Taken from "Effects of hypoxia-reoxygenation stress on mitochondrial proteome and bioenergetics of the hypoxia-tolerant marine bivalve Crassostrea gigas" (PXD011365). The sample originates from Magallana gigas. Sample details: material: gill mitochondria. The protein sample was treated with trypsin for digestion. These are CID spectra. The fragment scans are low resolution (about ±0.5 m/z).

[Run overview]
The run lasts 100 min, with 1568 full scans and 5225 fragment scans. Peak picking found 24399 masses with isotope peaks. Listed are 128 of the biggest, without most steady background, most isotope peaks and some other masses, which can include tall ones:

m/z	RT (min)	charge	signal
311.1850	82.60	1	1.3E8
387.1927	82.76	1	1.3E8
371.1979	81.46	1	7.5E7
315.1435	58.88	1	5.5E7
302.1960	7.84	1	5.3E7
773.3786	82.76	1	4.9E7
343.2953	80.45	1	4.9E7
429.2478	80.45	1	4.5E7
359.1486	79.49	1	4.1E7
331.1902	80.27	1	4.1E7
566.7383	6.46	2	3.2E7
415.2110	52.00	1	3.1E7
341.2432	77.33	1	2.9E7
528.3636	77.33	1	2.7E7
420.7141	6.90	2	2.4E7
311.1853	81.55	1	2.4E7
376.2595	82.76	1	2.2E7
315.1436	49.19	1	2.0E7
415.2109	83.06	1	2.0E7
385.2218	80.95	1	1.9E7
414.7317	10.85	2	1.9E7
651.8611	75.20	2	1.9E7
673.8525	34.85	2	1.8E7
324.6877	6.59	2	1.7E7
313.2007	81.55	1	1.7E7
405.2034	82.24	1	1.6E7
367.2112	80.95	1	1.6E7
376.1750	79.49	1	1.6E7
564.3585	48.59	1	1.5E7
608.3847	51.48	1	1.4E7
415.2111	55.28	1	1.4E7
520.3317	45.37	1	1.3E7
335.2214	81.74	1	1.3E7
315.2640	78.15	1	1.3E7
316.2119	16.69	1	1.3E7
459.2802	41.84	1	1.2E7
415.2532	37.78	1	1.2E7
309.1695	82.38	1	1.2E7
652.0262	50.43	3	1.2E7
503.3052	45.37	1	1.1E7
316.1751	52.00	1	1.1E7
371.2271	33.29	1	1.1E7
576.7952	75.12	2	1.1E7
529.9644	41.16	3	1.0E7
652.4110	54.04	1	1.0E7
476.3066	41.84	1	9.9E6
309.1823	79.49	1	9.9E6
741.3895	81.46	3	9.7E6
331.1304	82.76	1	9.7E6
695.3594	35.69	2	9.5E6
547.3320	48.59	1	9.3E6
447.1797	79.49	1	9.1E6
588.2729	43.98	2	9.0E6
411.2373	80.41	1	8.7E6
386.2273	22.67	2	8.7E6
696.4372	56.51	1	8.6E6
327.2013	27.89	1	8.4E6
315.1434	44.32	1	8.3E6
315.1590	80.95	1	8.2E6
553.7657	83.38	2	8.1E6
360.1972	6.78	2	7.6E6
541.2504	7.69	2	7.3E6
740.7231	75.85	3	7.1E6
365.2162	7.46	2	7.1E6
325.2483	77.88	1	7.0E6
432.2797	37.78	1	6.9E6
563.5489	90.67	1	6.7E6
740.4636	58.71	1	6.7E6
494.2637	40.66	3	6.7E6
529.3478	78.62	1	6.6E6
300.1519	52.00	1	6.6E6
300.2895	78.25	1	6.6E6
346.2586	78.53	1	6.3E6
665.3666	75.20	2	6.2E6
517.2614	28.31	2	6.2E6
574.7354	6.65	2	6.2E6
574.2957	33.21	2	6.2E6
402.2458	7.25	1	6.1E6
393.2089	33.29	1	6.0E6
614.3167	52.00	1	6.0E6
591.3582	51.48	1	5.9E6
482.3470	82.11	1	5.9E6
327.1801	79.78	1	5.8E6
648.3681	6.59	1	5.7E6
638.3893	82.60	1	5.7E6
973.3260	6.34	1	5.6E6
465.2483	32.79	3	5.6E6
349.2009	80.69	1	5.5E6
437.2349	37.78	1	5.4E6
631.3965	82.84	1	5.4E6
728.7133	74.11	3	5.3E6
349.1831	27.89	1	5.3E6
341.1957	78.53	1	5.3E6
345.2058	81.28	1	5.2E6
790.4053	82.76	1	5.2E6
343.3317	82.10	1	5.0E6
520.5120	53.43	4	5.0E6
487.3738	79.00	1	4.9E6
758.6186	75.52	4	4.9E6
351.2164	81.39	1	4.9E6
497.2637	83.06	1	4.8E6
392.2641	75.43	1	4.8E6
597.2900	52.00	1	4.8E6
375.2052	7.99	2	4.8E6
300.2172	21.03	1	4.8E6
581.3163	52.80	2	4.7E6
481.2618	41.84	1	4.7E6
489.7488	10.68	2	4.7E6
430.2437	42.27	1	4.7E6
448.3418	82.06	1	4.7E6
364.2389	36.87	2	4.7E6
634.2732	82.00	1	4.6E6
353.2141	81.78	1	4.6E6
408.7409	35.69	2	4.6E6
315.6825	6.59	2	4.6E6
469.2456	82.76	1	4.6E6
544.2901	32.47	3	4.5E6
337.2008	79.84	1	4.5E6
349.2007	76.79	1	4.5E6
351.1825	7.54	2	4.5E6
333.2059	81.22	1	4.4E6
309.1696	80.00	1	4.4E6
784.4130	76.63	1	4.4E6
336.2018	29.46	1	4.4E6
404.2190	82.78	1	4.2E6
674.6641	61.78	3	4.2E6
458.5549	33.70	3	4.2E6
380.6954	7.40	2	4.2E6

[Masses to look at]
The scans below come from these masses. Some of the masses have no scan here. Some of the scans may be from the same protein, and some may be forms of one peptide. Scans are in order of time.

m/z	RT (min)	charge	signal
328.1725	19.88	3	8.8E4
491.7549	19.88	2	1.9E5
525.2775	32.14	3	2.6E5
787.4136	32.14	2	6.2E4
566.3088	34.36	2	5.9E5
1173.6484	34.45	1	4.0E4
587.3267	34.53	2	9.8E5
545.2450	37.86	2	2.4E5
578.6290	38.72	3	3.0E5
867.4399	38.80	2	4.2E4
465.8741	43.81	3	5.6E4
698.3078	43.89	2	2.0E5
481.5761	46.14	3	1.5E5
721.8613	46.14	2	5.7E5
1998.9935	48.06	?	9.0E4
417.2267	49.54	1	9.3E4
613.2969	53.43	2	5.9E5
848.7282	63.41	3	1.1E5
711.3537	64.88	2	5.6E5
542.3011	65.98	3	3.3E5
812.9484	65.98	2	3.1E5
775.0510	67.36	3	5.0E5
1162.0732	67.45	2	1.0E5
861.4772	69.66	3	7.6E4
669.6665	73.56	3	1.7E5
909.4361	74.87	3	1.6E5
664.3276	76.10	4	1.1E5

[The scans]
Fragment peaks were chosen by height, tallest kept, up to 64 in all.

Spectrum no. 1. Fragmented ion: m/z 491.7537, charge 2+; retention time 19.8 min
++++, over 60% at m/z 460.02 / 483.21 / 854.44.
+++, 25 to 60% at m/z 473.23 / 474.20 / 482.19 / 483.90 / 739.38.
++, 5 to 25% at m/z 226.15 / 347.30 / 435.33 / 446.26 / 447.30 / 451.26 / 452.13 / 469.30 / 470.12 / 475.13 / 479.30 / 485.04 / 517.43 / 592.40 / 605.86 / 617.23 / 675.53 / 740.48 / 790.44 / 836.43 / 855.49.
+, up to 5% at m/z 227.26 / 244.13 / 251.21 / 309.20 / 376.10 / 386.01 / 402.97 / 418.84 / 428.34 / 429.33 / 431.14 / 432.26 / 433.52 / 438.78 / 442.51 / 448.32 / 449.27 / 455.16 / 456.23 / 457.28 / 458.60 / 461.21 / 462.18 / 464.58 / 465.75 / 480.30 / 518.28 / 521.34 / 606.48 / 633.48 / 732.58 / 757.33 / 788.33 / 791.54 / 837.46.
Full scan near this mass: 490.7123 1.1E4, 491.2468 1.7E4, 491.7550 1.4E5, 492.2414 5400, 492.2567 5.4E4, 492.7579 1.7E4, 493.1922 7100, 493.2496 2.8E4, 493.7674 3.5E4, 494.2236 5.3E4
Matched peaks: 483.21 p-H2O++, 854.44 y7, 739.38 y6, 855.49 y7 isotope, 836.43 b7, 740.48 y6 isotope, 226.15 b2-H2O, 592.40 y5, 244.13 b2, 521.34 y4, 462.18 b4
Peptide candidates:
1. KDFANM[+15.9949]IK [0.95]

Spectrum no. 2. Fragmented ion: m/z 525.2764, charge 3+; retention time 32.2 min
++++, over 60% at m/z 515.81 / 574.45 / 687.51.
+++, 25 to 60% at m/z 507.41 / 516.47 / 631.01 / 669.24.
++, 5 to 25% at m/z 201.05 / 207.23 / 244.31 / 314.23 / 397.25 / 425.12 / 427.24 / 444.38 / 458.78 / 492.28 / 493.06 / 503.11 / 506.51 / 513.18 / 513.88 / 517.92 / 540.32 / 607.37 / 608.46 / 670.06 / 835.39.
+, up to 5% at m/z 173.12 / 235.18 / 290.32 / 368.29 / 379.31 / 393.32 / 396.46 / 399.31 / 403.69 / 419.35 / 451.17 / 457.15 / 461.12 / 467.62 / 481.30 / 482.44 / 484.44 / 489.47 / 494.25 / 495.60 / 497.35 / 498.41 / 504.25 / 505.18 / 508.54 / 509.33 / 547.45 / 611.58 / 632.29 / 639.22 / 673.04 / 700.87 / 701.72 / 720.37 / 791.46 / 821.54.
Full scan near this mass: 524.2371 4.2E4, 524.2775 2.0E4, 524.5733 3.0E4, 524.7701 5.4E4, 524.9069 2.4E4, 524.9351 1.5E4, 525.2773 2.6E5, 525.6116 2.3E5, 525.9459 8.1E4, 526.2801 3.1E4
Matched peaks: 687.51 y12++, 574.45 y10++, 631.01 y11++, 517.92 y9++, 458.78 y12+++, 201.05 b2, 427.24 b4, 314.23 b3, 540.32 b5, 173.12 a2
Peptide candidates:
1. AELILNNASTKEDR [0.99]

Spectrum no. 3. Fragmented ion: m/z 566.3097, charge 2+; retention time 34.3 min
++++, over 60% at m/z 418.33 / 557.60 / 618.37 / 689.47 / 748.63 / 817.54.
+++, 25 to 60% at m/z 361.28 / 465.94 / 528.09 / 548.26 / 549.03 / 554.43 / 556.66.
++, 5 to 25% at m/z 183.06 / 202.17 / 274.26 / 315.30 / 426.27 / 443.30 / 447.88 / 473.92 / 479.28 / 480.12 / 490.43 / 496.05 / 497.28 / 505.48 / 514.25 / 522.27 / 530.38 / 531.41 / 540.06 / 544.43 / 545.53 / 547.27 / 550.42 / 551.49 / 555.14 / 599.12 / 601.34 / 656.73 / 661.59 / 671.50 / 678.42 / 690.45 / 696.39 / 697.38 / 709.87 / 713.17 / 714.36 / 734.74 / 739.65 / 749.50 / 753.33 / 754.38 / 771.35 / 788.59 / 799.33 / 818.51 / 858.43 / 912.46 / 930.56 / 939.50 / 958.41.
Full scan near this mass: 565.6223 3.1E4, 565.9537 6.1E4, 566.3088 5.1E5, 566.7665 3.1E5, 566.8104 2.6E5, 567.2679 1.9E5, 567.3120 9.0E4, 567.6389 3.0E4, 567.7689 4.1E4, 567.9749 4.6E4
Matched peaks: 557.60 p-H2O++, 817.54 y8, 689.47 y7, 618.37 y6, 418.33 y4, 361.28 y3, 465.94 y9++, 514.25 b5, 531.41 y5, 714.36 b7, 202.17 b2, 497.28 b5-NH3, 696.39 b7-H2O, 930.56 y9, 315.30 b3, 771.35 b8, 443.30 b4, 601.34 b6, 939.50 b10-H2O, 754.38 b8-NH3, 274.26 y2, 690.45 y7 isotope, 426.27 b4-NH3, 818.51 y8 isotope, 858.43 b9, 671.50 y7-H2O
Peptide candidates:
1. SNIQASLGSVR [0.99]

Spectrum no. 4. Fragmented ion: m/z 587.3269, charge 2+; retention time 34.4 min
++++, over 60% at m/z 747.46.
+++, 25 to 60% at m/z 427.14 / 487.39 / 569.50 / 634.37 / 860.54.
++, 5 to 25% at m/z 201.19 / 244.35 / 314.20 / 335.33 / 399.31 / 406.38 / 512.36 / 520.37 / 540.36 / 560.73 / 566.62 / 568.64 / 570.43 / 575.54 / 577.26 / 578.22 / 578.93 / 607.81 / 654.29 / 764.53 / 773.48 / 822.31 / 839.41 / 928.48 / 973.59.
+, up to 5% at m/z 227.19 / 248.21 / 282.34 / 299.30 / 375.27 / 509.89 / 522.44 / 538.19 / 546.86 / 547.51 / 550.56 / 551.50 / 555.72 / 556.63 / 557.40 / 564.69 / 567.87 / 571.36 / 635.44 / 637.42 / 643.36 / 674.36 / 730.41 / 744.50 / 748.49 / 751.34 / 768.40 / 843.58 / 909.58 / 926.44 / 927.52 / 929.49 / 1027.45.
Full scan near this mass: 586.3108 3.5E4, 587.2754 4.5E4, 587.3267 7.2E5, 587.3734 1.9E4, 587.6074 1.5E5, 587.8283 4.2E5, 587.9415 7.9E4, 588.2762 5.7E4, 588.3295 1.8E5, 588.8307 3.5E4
Relative to scan 2, this peptide measures about 400.17 Da lighter. Shared peaks include scan 2's b2, b3, b4 and b5. Shifted by that mass, divided by the ion's charge: scan 2's y12++ to 487.39 (y9++ here).
Matched peaks: 747.46 y7, 634.37 y6, 860.54 y8, 427.14 b4, 487.39 y9++, 973.59 y9, 540.36 b5, 578.22 p-H2O++, 314.20 b3, 335.33 y3, 399.31 a4, 520.37 y5, 839.41 b8, 201.19 b2, 512.36 a5, 406.38 y4, 748.49 y7 isotope, 730.41 y7-NH3, 248.21 y2, 768.40 b7, 637.42 b6-NH3, 909.58 b9-NH3, 843.58 y8-NH3, 635.44 y6 isotope, 522.44 b5-H2O
Peptide candidates:
1. AELILNNASTK [0.99]

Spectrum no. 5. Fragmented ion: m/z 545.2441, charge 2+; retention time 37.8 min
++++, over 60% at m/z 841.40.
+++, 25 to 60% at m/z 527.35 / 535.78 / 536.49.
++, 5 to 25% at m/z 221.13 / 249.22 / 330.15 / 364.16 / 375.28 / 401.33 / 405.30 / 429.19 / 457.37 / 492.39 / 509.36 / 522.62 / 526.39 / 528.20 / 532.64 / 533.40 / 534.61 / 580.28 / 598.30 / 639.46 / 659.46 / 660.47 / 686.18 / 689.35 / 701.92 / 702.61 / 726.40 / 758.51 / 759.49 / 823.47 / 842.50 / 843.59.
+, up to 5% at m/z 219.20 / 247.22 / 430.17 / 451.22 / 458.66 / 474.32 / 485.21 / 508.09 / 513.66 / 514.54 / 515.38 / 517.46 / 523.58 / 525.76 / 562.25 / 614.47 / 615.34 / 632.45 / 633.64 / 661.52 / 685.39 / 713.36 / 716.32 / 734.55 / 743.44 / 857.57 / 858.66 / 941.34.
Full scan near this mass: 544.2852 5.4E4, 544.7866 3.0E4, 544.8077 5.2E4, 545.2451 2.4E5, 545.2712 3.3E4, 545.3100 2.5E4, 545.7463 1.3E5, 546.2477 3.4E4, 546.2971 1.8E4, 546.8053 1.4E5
Matched peaks: 841.40 y7, 536.49 p-H2O++, 842.50 y7 isotope, 221.13 a2, 492.39 y4, 726.40 y6, 249.22 b2, 639.46 y5, 364.16 b3, 598.30 b5, 405.30 y3, 823.47 y7-H2O, 580.28 b5-H2O, 474.32 y4-H2O, 451.22 b4, 685.39 b6
Peptide candidates:
1. TFDSFSTER [0.99]

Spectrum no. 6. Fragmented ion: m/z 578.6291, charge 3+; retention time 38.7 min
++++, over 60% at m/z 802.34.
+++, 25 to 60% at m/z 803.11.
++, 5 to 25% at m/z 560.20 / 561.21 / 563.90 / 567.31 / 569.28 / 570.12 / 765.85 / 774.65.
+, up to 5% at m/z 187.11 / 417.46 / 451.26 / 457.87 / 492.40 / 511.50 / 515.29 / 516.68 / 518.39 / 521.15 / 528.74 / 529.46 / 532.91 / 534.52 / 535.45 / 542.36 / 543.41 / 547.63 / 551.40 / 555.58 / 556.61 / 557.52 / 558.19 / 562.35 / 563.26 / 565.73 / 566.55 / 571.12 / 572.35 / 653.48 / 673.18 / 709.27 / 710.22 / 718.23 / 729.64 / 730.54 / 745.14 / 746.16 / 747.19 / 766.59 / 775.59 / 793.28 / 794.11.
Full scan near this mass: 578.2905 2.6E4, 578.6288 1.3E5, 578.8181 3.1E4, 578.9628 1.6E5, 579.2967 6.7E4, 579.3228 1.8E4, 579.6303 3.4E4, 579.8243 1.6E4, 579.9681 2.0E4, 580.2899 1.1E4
Matched peaks: 802.34 b14++, 774.65 y13++, 745.14 b13++, 558.19 b5
Peptide candidates:
1. SVLEEKM[+15.9949]PLRSDSNI [0.99]

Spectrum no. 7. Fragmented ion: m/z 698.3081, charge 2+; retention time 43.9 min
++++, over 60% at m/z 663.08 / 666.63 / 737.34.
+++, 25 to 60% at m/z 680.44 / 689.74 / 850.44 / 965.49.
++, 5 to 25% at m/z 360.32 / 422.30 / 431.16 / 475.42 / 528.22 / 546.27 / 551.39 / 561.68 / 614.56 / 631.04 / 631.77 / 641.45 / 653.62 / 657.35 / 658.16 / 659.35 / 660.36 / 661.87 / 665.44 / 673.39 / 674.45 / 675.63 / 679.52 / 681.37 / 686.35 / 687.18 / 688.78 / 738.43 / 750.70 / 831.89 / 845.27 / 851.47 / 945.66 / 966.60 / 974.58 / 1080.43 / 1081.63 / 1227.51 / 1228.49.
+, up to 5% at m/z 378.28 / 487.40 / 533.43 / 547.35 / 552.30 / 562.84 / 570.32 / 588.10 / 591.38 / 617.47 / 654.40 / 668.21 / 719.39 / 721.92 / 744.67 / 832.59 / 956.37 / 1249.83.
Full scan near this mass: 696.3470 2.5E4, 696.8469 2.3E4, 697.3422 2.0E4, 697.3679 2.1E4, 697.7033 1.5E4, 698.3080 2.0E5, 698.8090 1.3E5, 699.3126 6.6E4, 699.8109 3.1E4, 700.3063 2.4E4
Matched peaks: 737.34 y6, 663.08 y11++, 689.74 p-H2O++, 680.44 y5, 850.44 y7, 965.49 y8, 551.39 y4, 1080.43 y9, 546.27 b5, 738.43 y6 isotope, 659.35 b6, 1227.51 y10, 431.16 b4, 681.37 y5 isotope, 614.56 y10++, 528.22 b5-H2O, 422.30 y3, 1228.49 y10 isotope, 851.47 y7 isotope, 360.32 y6-H2O++, 845.27 b8, 966.60 y8 isotope, 660.36 b6 isotope, 641.45 b6-H2O, 974.58 b9, 956.37 b9-H2O, 547.35 b5 isotope, 719.39 y6-H2O, 552.30 y4 isotope
Peptide candidates:
1. APFDDLGEEM[+15.9949]QK [0.99]

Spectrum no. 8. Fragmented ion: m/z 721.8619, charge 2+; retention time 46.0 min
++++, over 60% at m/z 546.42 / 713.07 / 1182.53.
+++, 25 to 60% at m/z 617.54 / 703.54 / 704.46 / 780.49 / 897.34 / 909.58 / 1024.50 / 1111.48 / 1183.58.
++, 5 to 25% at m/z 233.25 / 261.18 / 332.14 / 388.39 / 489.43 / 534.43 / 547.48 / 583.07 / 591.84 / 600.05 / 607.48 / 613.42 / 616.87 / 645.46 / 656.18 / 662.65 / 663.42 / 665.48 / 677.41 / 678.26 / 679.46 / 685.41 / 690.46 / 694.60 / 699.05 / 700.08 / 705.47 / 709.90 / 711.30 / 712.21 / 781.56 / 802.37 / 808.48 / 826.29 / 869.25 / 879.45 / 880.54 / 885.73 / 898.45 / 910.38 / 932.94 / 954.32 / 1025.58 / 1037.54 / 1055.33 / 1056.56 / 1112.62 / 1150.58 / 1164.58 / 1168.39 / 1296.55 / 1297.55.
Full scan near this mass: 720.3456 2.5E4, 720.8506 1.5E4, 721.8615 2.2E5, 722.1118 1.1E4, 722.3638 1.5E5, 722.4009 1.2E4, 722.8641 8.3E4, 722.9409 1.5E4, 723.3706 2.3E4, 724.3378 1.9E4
Matched peaks: 1182.53 y11, 713.07 p-H2O++, 546.42 y5, 1111.48 y10, 780.49 y7, 897.34 b8, 1183.58 y11 isotope, 909.58 y8, 617.54 y6, 1024.50 y9, 879.45 b8-H2O, 1296.55 b12, 826.29 b7, 665.48 y12++, 954.32 b9, 489.43 y4, 261.18 b2, 388.39 y3, 1037.54 b10-H2O, 591.84 y11++, 663.42 b6, 534.43 b5, 1112.62 y10 isotope, 898.45 b8 isotope, 1055.33 b10, 1297.55 b12 isotope, 1025.58 y9 isotope, 332.14 b3, 808.48 b7-H2O, 233.25 a2, 547.48 y5 isotope, 645.46 b6-H2O, 1164.58 y11-H2O, 781.56 y7 isotope, 1150.58 b11-H2O, 910.38 y8 isotope, 880.54 b8-H2O isotope, 1168.39 b11
Peptide candidates:
1. IFASDEYAGTLQK [0.99]

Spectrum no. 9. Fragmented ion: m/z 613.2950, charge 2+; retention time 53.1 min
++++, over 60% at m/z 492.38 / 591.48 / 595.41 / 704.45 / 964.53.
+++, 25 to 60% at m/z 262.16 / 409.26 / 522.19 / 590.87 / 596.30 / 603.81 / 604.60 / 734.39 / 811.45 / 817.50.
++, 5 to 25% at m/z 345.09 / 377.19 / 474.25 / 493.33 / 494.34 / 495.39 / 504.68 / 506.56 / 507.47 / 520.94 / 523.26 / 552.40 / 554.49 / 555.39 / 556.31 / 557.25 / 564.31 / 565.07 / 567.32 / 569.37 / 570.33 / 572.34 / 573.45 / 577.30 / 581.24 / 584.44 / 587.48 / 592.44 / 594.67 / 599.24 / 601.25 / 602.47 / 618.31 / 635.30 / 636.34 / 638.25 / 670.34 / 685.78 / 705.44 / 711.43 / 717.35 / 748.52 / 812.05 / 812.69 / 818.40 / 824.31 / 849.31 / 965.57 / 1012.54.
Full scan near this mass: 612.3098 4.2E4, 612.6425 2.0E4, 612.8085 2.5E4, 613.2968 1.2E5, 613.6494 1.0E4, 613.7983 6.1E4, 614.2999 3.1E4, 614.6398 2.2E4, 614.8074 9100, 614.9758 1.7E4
Matched peaks: 704.45 y6, 964.53 y8, 492.38 y4, 591.48 y5, 522.19 b4, 817.50 y7, 604.60 p-H2O++, 734.39 b6, 409.26 b3, 262.16 b2, 635.30 b5, 705.44 y6 isotope, 377.19 y3, 592.44 y5 isotope, 965.57 y8 isotope, 717.35 b6-NH3, 636.34 b5 isotope, 849.31 b7, 556.31 y9++, 494.34 a4, 818.40 y7 isotope, 523.26 b4 isotope, 474.25 y4-H2O, 493.33 y4 isotope, 618.31 b5-NH3
Peptide candidates:
1. NM[+15.9949]FLLVDSDR [0.99]

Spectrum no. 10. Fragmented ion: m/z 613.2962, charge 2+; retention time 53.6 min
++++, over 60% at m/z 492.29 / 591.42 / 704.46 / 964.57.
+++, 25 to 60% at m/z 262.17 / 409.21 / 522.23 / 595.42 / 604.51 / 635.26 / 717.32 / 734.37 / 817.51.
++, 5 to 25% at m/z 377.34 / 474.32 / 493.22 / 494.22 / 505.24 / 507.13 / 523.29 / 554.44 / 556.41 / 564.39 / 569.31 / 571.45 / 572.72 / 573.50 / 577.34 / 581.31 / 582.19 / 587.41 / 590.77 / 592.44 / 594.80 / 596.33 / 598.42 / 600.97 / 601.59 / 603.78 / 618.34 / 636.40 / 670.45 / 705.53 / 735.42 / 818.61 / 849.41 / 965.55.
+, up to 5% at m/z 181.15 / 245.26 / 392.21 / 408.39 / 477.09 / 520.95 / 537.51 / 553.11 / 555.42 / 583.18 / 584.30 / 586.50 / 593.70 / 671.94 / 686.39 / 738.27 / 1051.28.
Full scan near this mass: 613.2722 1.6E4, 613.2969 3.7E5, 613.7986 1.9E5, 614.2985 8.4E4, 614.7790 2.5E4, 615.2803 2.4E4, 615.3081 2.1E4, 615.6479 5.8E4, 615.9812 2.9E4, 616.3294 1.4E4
Same precursor as scan 9. Recurring here: scan 9's b7, y3, y4, y5, y6, y7, y8 and y9++.
Matched peaks: 704.46 y6, 964.57 y8, 492.29 y4, 591.42 y5, 817.51 y7, 522.23 b4, 734.37 b6, 604.51 p-H2O++, 262.17 b2, 409.21 b3, 635.26 b5, 377.34 y3, 705.53 y6 isotope, 965.55 y8 isotope, 505.24 b4-NH3, 592.44 y5 isotope, 556.41 y9++, 618.34 b5-NH3, 849.41 b7, 735.42 b6 isotope, 818.61 y7 isotope, 493.22 y4 isotope, 523.29 b4 isotope, 636.40 b5 isotope, 392.21 b3-NH3, 686.39 y6-H2O, 245.26 b2-NH3
Peptide candidates:
1. NM[+15.9949]FLLVDSDR [0.99]

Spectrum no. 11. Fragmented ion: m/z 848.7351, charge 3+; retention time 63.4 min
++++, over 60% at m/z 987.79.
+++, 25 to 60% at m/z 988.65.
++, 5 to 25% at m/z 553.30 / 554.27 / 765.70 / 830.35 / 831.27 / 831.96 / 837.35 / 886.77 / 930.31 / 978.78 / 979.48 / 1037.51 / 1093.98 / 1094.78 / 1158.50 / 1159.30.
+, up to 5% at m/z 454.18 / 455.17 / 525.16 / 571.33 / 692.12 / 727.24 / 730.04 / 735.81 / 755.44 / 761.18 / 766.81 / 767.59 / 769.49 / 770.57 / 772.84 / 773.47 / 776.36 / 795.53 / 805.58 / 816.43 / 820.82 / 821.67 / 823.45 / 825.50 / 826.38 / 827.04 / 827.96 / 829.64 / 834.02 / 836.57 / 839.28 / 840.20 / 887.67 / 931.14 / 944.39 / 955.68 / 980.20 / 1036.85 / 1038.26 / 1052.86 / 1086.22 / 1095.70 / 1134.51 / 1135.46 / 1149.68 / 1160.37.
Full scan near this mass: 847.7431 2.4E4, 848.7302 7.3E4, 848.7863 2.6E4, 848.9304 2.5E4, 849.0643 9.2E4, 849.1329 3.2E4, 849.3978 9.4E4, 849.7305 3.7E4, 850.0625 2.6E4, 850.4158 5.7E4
Matched peaks: 987.79 y16++, 553.30 b5-H2O or y13+++, 930.31 y15++, 886.77 y14++, 765.70 y12++, 831.96 b14++, 1158.50 y19++, 1093.98 y18++, 571.33 b5, 773.47 b7, 454.18 b4-H2O, 829.64 y13++
Peptide candidates:
1. EVENVDSNQFM[+15.9949]DTHIFVTQFK [0.90]

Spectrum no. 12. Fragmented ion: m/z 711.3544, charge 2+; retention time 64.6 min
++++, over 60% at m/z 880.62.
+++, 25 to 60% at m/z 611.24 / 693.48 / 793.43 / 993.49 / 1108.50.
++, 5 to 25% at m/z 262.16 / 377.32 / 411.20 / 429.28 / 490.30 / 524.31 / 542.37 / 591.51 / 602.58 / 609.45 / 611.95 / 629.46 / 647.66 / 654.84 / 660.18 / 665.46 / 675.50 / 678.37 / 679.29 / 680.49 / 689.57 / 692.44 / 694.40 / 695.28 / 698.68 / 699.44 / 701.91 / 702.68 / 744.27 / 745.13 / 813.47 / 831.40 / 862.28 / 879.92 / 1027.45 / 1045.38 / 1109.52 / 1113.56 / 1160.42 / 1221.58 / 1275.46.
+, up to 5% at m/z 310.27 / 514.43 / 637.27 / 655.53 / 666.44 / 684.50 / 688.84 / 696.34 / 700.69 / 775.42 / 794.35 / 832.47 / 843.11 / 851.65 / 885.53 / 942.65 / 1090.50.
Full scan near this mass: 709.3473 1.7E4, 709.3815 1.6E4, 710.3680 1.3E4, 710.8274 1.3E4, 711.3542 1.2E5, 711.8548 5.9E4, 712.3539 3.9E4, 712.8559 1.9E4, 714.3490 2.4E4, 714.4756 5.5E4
Matched peaks: 880.62 y8, 1108.50 y10, 793.43 y7, 611.24 y11++, 993.49 y9, 1221.58 y11, 702.68 p-H2O++, 678.37 y6, 542.37 b5, 377.32 y3, 744.27 b7, 629.46 b6, 429.28 b4, 831.40 b8, 524.31 b5-H2O, 490.30 y4, 411.20 b4-H2O, 262.16 y2, 745.13 b7 isotope, 1109.52 y10 isotope, 679.29 y6 isotope, 813.47 b8-H2O, 794.35 y7 isotope, 775.42 y7-H2O, 832.47 b8 isotope, 1090.50 y10-H2O, 514.43 a5
Peptide candidates:
1. SLLDLSDSTLDDK [0.99]

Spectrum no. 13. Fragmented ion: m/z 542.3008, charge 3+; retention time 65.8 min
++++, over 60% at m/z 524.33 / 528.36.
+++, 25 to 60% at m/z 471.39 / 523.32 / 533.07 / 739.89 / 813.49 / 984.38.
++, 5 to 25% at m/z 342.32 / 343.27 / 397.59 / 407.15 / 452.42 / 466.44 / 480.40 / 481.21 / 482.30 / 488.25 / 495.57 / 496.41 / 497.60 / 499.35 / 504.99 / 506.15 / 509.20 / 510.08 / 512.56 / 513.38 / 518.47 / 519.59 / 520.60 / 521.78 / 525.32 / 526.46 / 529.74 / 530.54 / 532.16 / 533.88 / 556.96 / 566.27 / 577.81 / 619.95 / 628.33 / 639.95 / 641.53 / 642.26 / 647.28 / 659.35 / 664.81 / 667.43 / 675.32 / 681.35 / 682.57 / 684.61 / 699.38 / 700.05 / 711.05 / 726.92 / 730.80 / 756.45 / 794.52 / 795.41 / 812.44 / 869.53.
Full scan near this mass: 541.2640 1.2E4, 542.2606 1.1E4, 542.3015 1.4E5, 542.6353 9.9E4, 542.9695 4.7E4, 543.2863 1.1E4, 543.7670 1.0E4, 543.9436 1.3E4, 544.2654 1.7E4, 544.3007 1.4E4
Matched peaks: 528.36 y5, 739.89 b15++, 813.49 y8, 471.39 y4, 407.15 y8++ or b8++, 699.38 b7, 343.27 y3, 812.44 b8, 641.53 y6, 513.38 b5, 577.81 b12++, 756.45 y7, 628.33 b6, 794.52 b8-H2O, 499.35 y10++, 726.92 y14++, 556.96 y11++, 869.53 b9
Peptide candidates:
1. ATLNLDAIGDIGQPVK [0.99]

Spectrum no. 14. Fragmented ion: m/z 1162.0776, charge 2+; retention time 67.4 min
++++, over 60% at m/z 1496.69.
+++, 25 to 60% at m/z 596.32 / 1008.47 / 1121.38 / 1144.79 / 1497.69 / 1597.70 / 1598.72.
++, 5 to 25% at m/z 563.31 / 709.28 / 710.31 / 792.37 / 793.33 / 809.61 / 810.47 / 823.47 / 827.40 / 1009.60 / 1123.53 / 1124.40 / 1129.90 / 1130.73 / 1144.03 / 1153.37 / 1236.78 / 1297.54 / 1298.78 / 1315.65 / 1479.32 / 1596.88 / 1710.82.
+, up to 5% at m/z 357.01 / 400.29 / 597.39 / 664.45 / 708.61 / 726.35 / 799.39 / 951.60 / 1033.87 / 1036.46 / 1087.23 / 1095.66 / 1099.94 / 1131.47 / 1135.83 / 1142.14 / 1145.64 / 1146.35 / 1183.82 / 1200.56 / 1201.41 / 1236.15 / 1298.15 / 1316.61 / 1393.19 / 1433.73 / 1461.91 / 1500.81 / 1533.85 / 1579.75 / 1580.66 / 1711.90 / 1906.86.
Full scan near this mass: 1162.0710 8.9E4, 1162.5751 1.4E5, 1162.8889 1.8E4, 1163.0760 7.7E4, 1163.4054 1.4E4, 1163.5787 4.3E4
Matched peaks: 1496.69 y13, 1597.70 y14, 1497.69 y13 isotope, 1008.47 y9, 1598.72 y14 isotope, 596.32 b5-NH3, 810.47 b7-NH3, 1123.53 y10, 1153.37 p-H2O++, 1236.78 y11, 1009.60 y9 isotope, 1124.40 y10 isotope, 710.31 y6, 823.47 y7, 827.40 b7, 709.28 b6-NH3, 1315.65 b11, 1596.88 b14-NH3, 1297.54 b11-H2O, 563.31 y5, 1710.82 y15, 726.35 b6, 1316.61 b11 isotope, 1579.75 y14-H2O, 1711.90 y15 isotope, 400.29 y4, 597.39 b5-NH3 isotope, 1200.56 b10, 1500.81 b13, 951.60 y8, 1906.86 b16-NH3
Peptide candidates:
1. QQLNEITPYLDGQLM[+15.9949]YGPAR [0.99]

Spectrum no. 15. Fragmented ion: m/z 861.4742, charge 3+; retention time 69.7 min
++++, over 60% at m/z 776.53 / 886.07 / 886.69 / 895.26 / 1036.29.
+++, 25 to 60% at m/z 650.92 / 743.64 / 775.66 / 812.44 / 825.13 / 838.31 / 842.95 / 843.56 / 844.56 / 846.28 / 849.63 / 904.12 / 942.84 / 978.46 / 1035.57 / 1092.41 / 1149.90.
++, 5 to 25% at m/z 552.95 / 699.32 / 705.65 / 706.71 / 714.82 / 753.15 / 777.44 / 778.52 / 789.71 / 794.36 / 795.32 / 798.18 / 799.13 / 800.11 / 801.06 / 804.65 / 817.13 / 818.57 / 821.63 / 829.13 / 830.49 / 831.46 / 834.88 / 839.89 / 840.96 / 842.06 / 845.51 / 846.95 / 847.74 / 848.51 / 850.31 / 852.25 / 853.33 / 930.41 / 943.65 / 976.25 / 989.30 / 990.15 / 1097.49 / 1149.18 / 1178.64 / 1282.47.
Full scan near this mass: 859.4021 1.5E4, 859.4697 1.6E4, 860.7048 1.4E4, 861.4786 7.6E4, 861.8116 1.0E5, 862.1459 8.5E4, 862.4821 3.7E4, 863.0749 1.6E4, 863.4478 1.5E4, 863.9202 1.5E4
Compared with scan 13, this peptide measures about 957.52 Da heavier. Recurring here: scan 13's b7 and b8. Moved by the same mass, divided by the ion's charge: scan 13's y10++ to 978.46 (y19++ here), y11++ to 1035.57 (y20++ here).
Matched peaks: 886.07 y17++, 776.53 y7, 1035.57 y20++, 743.64 y14++, 942.84 y18++, 978.46 y19++, 650.92 y12++, 904.12 b18++, 1092.41 y21++, 812.44 b8, 800.11 y15++, 1149.18 y22++, 777.44 y7 isotope, 552.95 y10++, 714.82 y13++, 1097.49 b11 or b22++, 699.32 b7
Peptide candidates:
1. ATLNLDAIGDIGQPVKTVANTTTIR [0.99]

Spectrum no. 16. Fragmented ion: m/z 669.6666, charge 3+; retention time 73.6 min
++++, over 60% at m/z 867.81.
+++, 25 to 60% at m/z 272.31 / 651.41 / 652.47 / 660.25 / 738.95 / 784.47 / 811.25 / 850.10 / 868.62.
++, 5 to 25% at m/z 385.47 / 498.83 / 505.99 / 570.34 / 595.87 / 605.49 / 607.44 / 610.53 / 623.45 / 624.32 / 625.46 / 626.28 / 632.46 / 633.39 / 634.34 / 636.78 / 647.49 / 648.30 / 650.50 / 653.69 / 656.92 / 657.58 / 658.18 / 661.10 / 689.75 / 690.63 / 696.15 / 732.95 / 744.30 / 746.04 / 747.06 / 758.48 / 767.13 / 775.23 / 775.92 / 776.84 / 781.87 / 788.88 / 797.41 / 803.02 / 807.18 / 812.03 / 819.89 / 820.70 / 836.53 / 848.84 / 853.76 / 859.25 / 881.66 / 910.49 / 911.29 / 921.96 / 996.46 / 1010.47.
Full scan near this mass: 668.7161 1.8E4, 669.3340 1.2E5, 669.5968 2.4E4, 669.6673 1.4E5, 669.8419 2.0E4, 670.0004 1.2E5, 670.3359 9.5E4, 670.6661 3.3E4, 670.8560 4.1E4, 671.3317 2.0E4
Matched peaks: nothing assigned
Peptide candidates: unassigned

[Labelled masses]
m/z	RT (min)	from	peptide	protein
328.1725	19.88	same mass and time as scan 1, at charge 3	KDFANM[+15.9949]IK	NAD(P)H oxidase (H2O2-forming) (A0A8W8MSM9)
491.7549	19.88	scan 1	KDFANM[+15.9949]IK	NAD(P)H oxidase (H2O2-forming) (A0A8W8MSM9)
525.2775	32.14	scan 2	AELILNNASTKEDR	NAD(P)H oxidase (H2O2-forming) (A0A8W8MSM9)
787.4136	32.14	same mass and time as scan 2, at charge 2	AELILNNASTKEDR	NAD(P)H oxidase (H2O2-forming) (A0A8W8MSM9)
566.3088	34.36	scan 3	SNIQASLGSVR	NAD(P)H oxidase (H2O2-forming) (A0A8W8MSM9)
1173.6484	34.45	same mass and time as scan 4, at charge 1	AELILNNASTK	NAD(P)H oxidase (H2O2-forming) (A0A8W8MSM9)
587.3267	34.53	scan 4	AELILNNASTK	NAD(P)H oxidase (H2O2-forming) (A0A8W8MSM9)
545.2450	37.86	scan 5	TFDSFSTER	G-protein coupled receptor 133 (A0A8W8NH01)
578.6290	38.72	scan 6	SVLEEKM[+15.9949]PLRSDSNI	G-protein coupled receptor 133 (A0A8W8NH01)
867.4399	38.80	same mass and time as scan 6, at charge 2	SVLEEKM[+15.9949]PLRSDSNI	G-protein coupled receptor 133 (A0A8W8NH01)
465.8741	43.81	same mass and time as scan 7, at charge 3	APFDDLGEEM[+15.9949]QK	Solute carrier family 2, facilitated glucose transporter member 1 (K1QTP5)
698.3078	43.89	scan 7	APFDDLGEEM[+15.9949]QK	Solute carrier family 2, facilitated glucose transporter member 1 (K1QTP5)
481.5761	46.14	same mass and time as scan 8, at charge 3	IFASDEYAGTLQK	NAD(P)H oxidase (H2O2-forming) (A0A8W8MSM9)
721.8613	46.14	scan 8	IFASDEYAGTLQK	NAD(P)H oxidase (H2O2-forming) (A0A8W8MSM9)
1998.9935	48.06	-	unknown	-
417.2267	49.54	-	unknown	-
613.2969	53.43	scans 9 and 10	NM[+15.9949]FLLVDSDR	NAD(P)H oxidase (H2O2-forming) (A0A8W8MSM9)
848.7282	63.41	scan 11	EVENVDSNQFM[+15.9949]DTHIFVTQFK	NAD(P)H oxidase (H2O2-forming) (A0A8W8MSM9)
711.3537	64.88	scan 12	SLLDLSDSTLDDK	NAD(P)H oxidase (H2O2-forming) (A0A8W8MSM9)
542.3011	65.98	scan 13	ATLNLDAIGDIGQPVK	NAD(P)H oxidase (H2O2-forming) (A0A8W8MSM9)
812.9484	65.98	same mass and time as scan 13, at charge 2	ATLNLDAIGDIGQPVK	NAD(P)H oxidase (H2O2-forming) (A0A8W8MSM9)
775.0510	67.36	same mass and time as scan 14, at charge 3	QQLNEITPYLDGQLM[+15.9949]YGPAR	NAD(P)H oxidase (H2O2-forming) (A0A8W8MSM9)
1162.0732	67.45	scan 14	QQLNEITPYLDGQLM[+15.9949]YGPAR	NAD(P)H oxidase (H2O2-forming) (A0A8W8MSM9)
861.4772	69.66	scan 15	ATLNLDAIGDIGQPVKTVANTTTIR	a variant or close relative of NAD(P)H oxidase (H2O2-forming) (A0A8W8MSM9)
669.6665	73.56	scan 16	unknown	-
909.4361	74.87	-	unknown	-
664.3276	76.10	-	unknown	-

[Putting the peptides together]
- Scans 1, 2, 3, 4, 8, 9, 10, 11, 12, 13, 14 and 15: 11 peptides of NAD(P)H oxidase (H2O2-forming) (A0A8W8MSM9, Magallana gigas) or of its close relatives.
- Scans 5 and 6: 2 peptides of G-protein coupled receptor 133 (A0A8W8NH01, Magallana gigas). These scans cover residues 1206-1214 and 1221-1235 of its 1235 residues.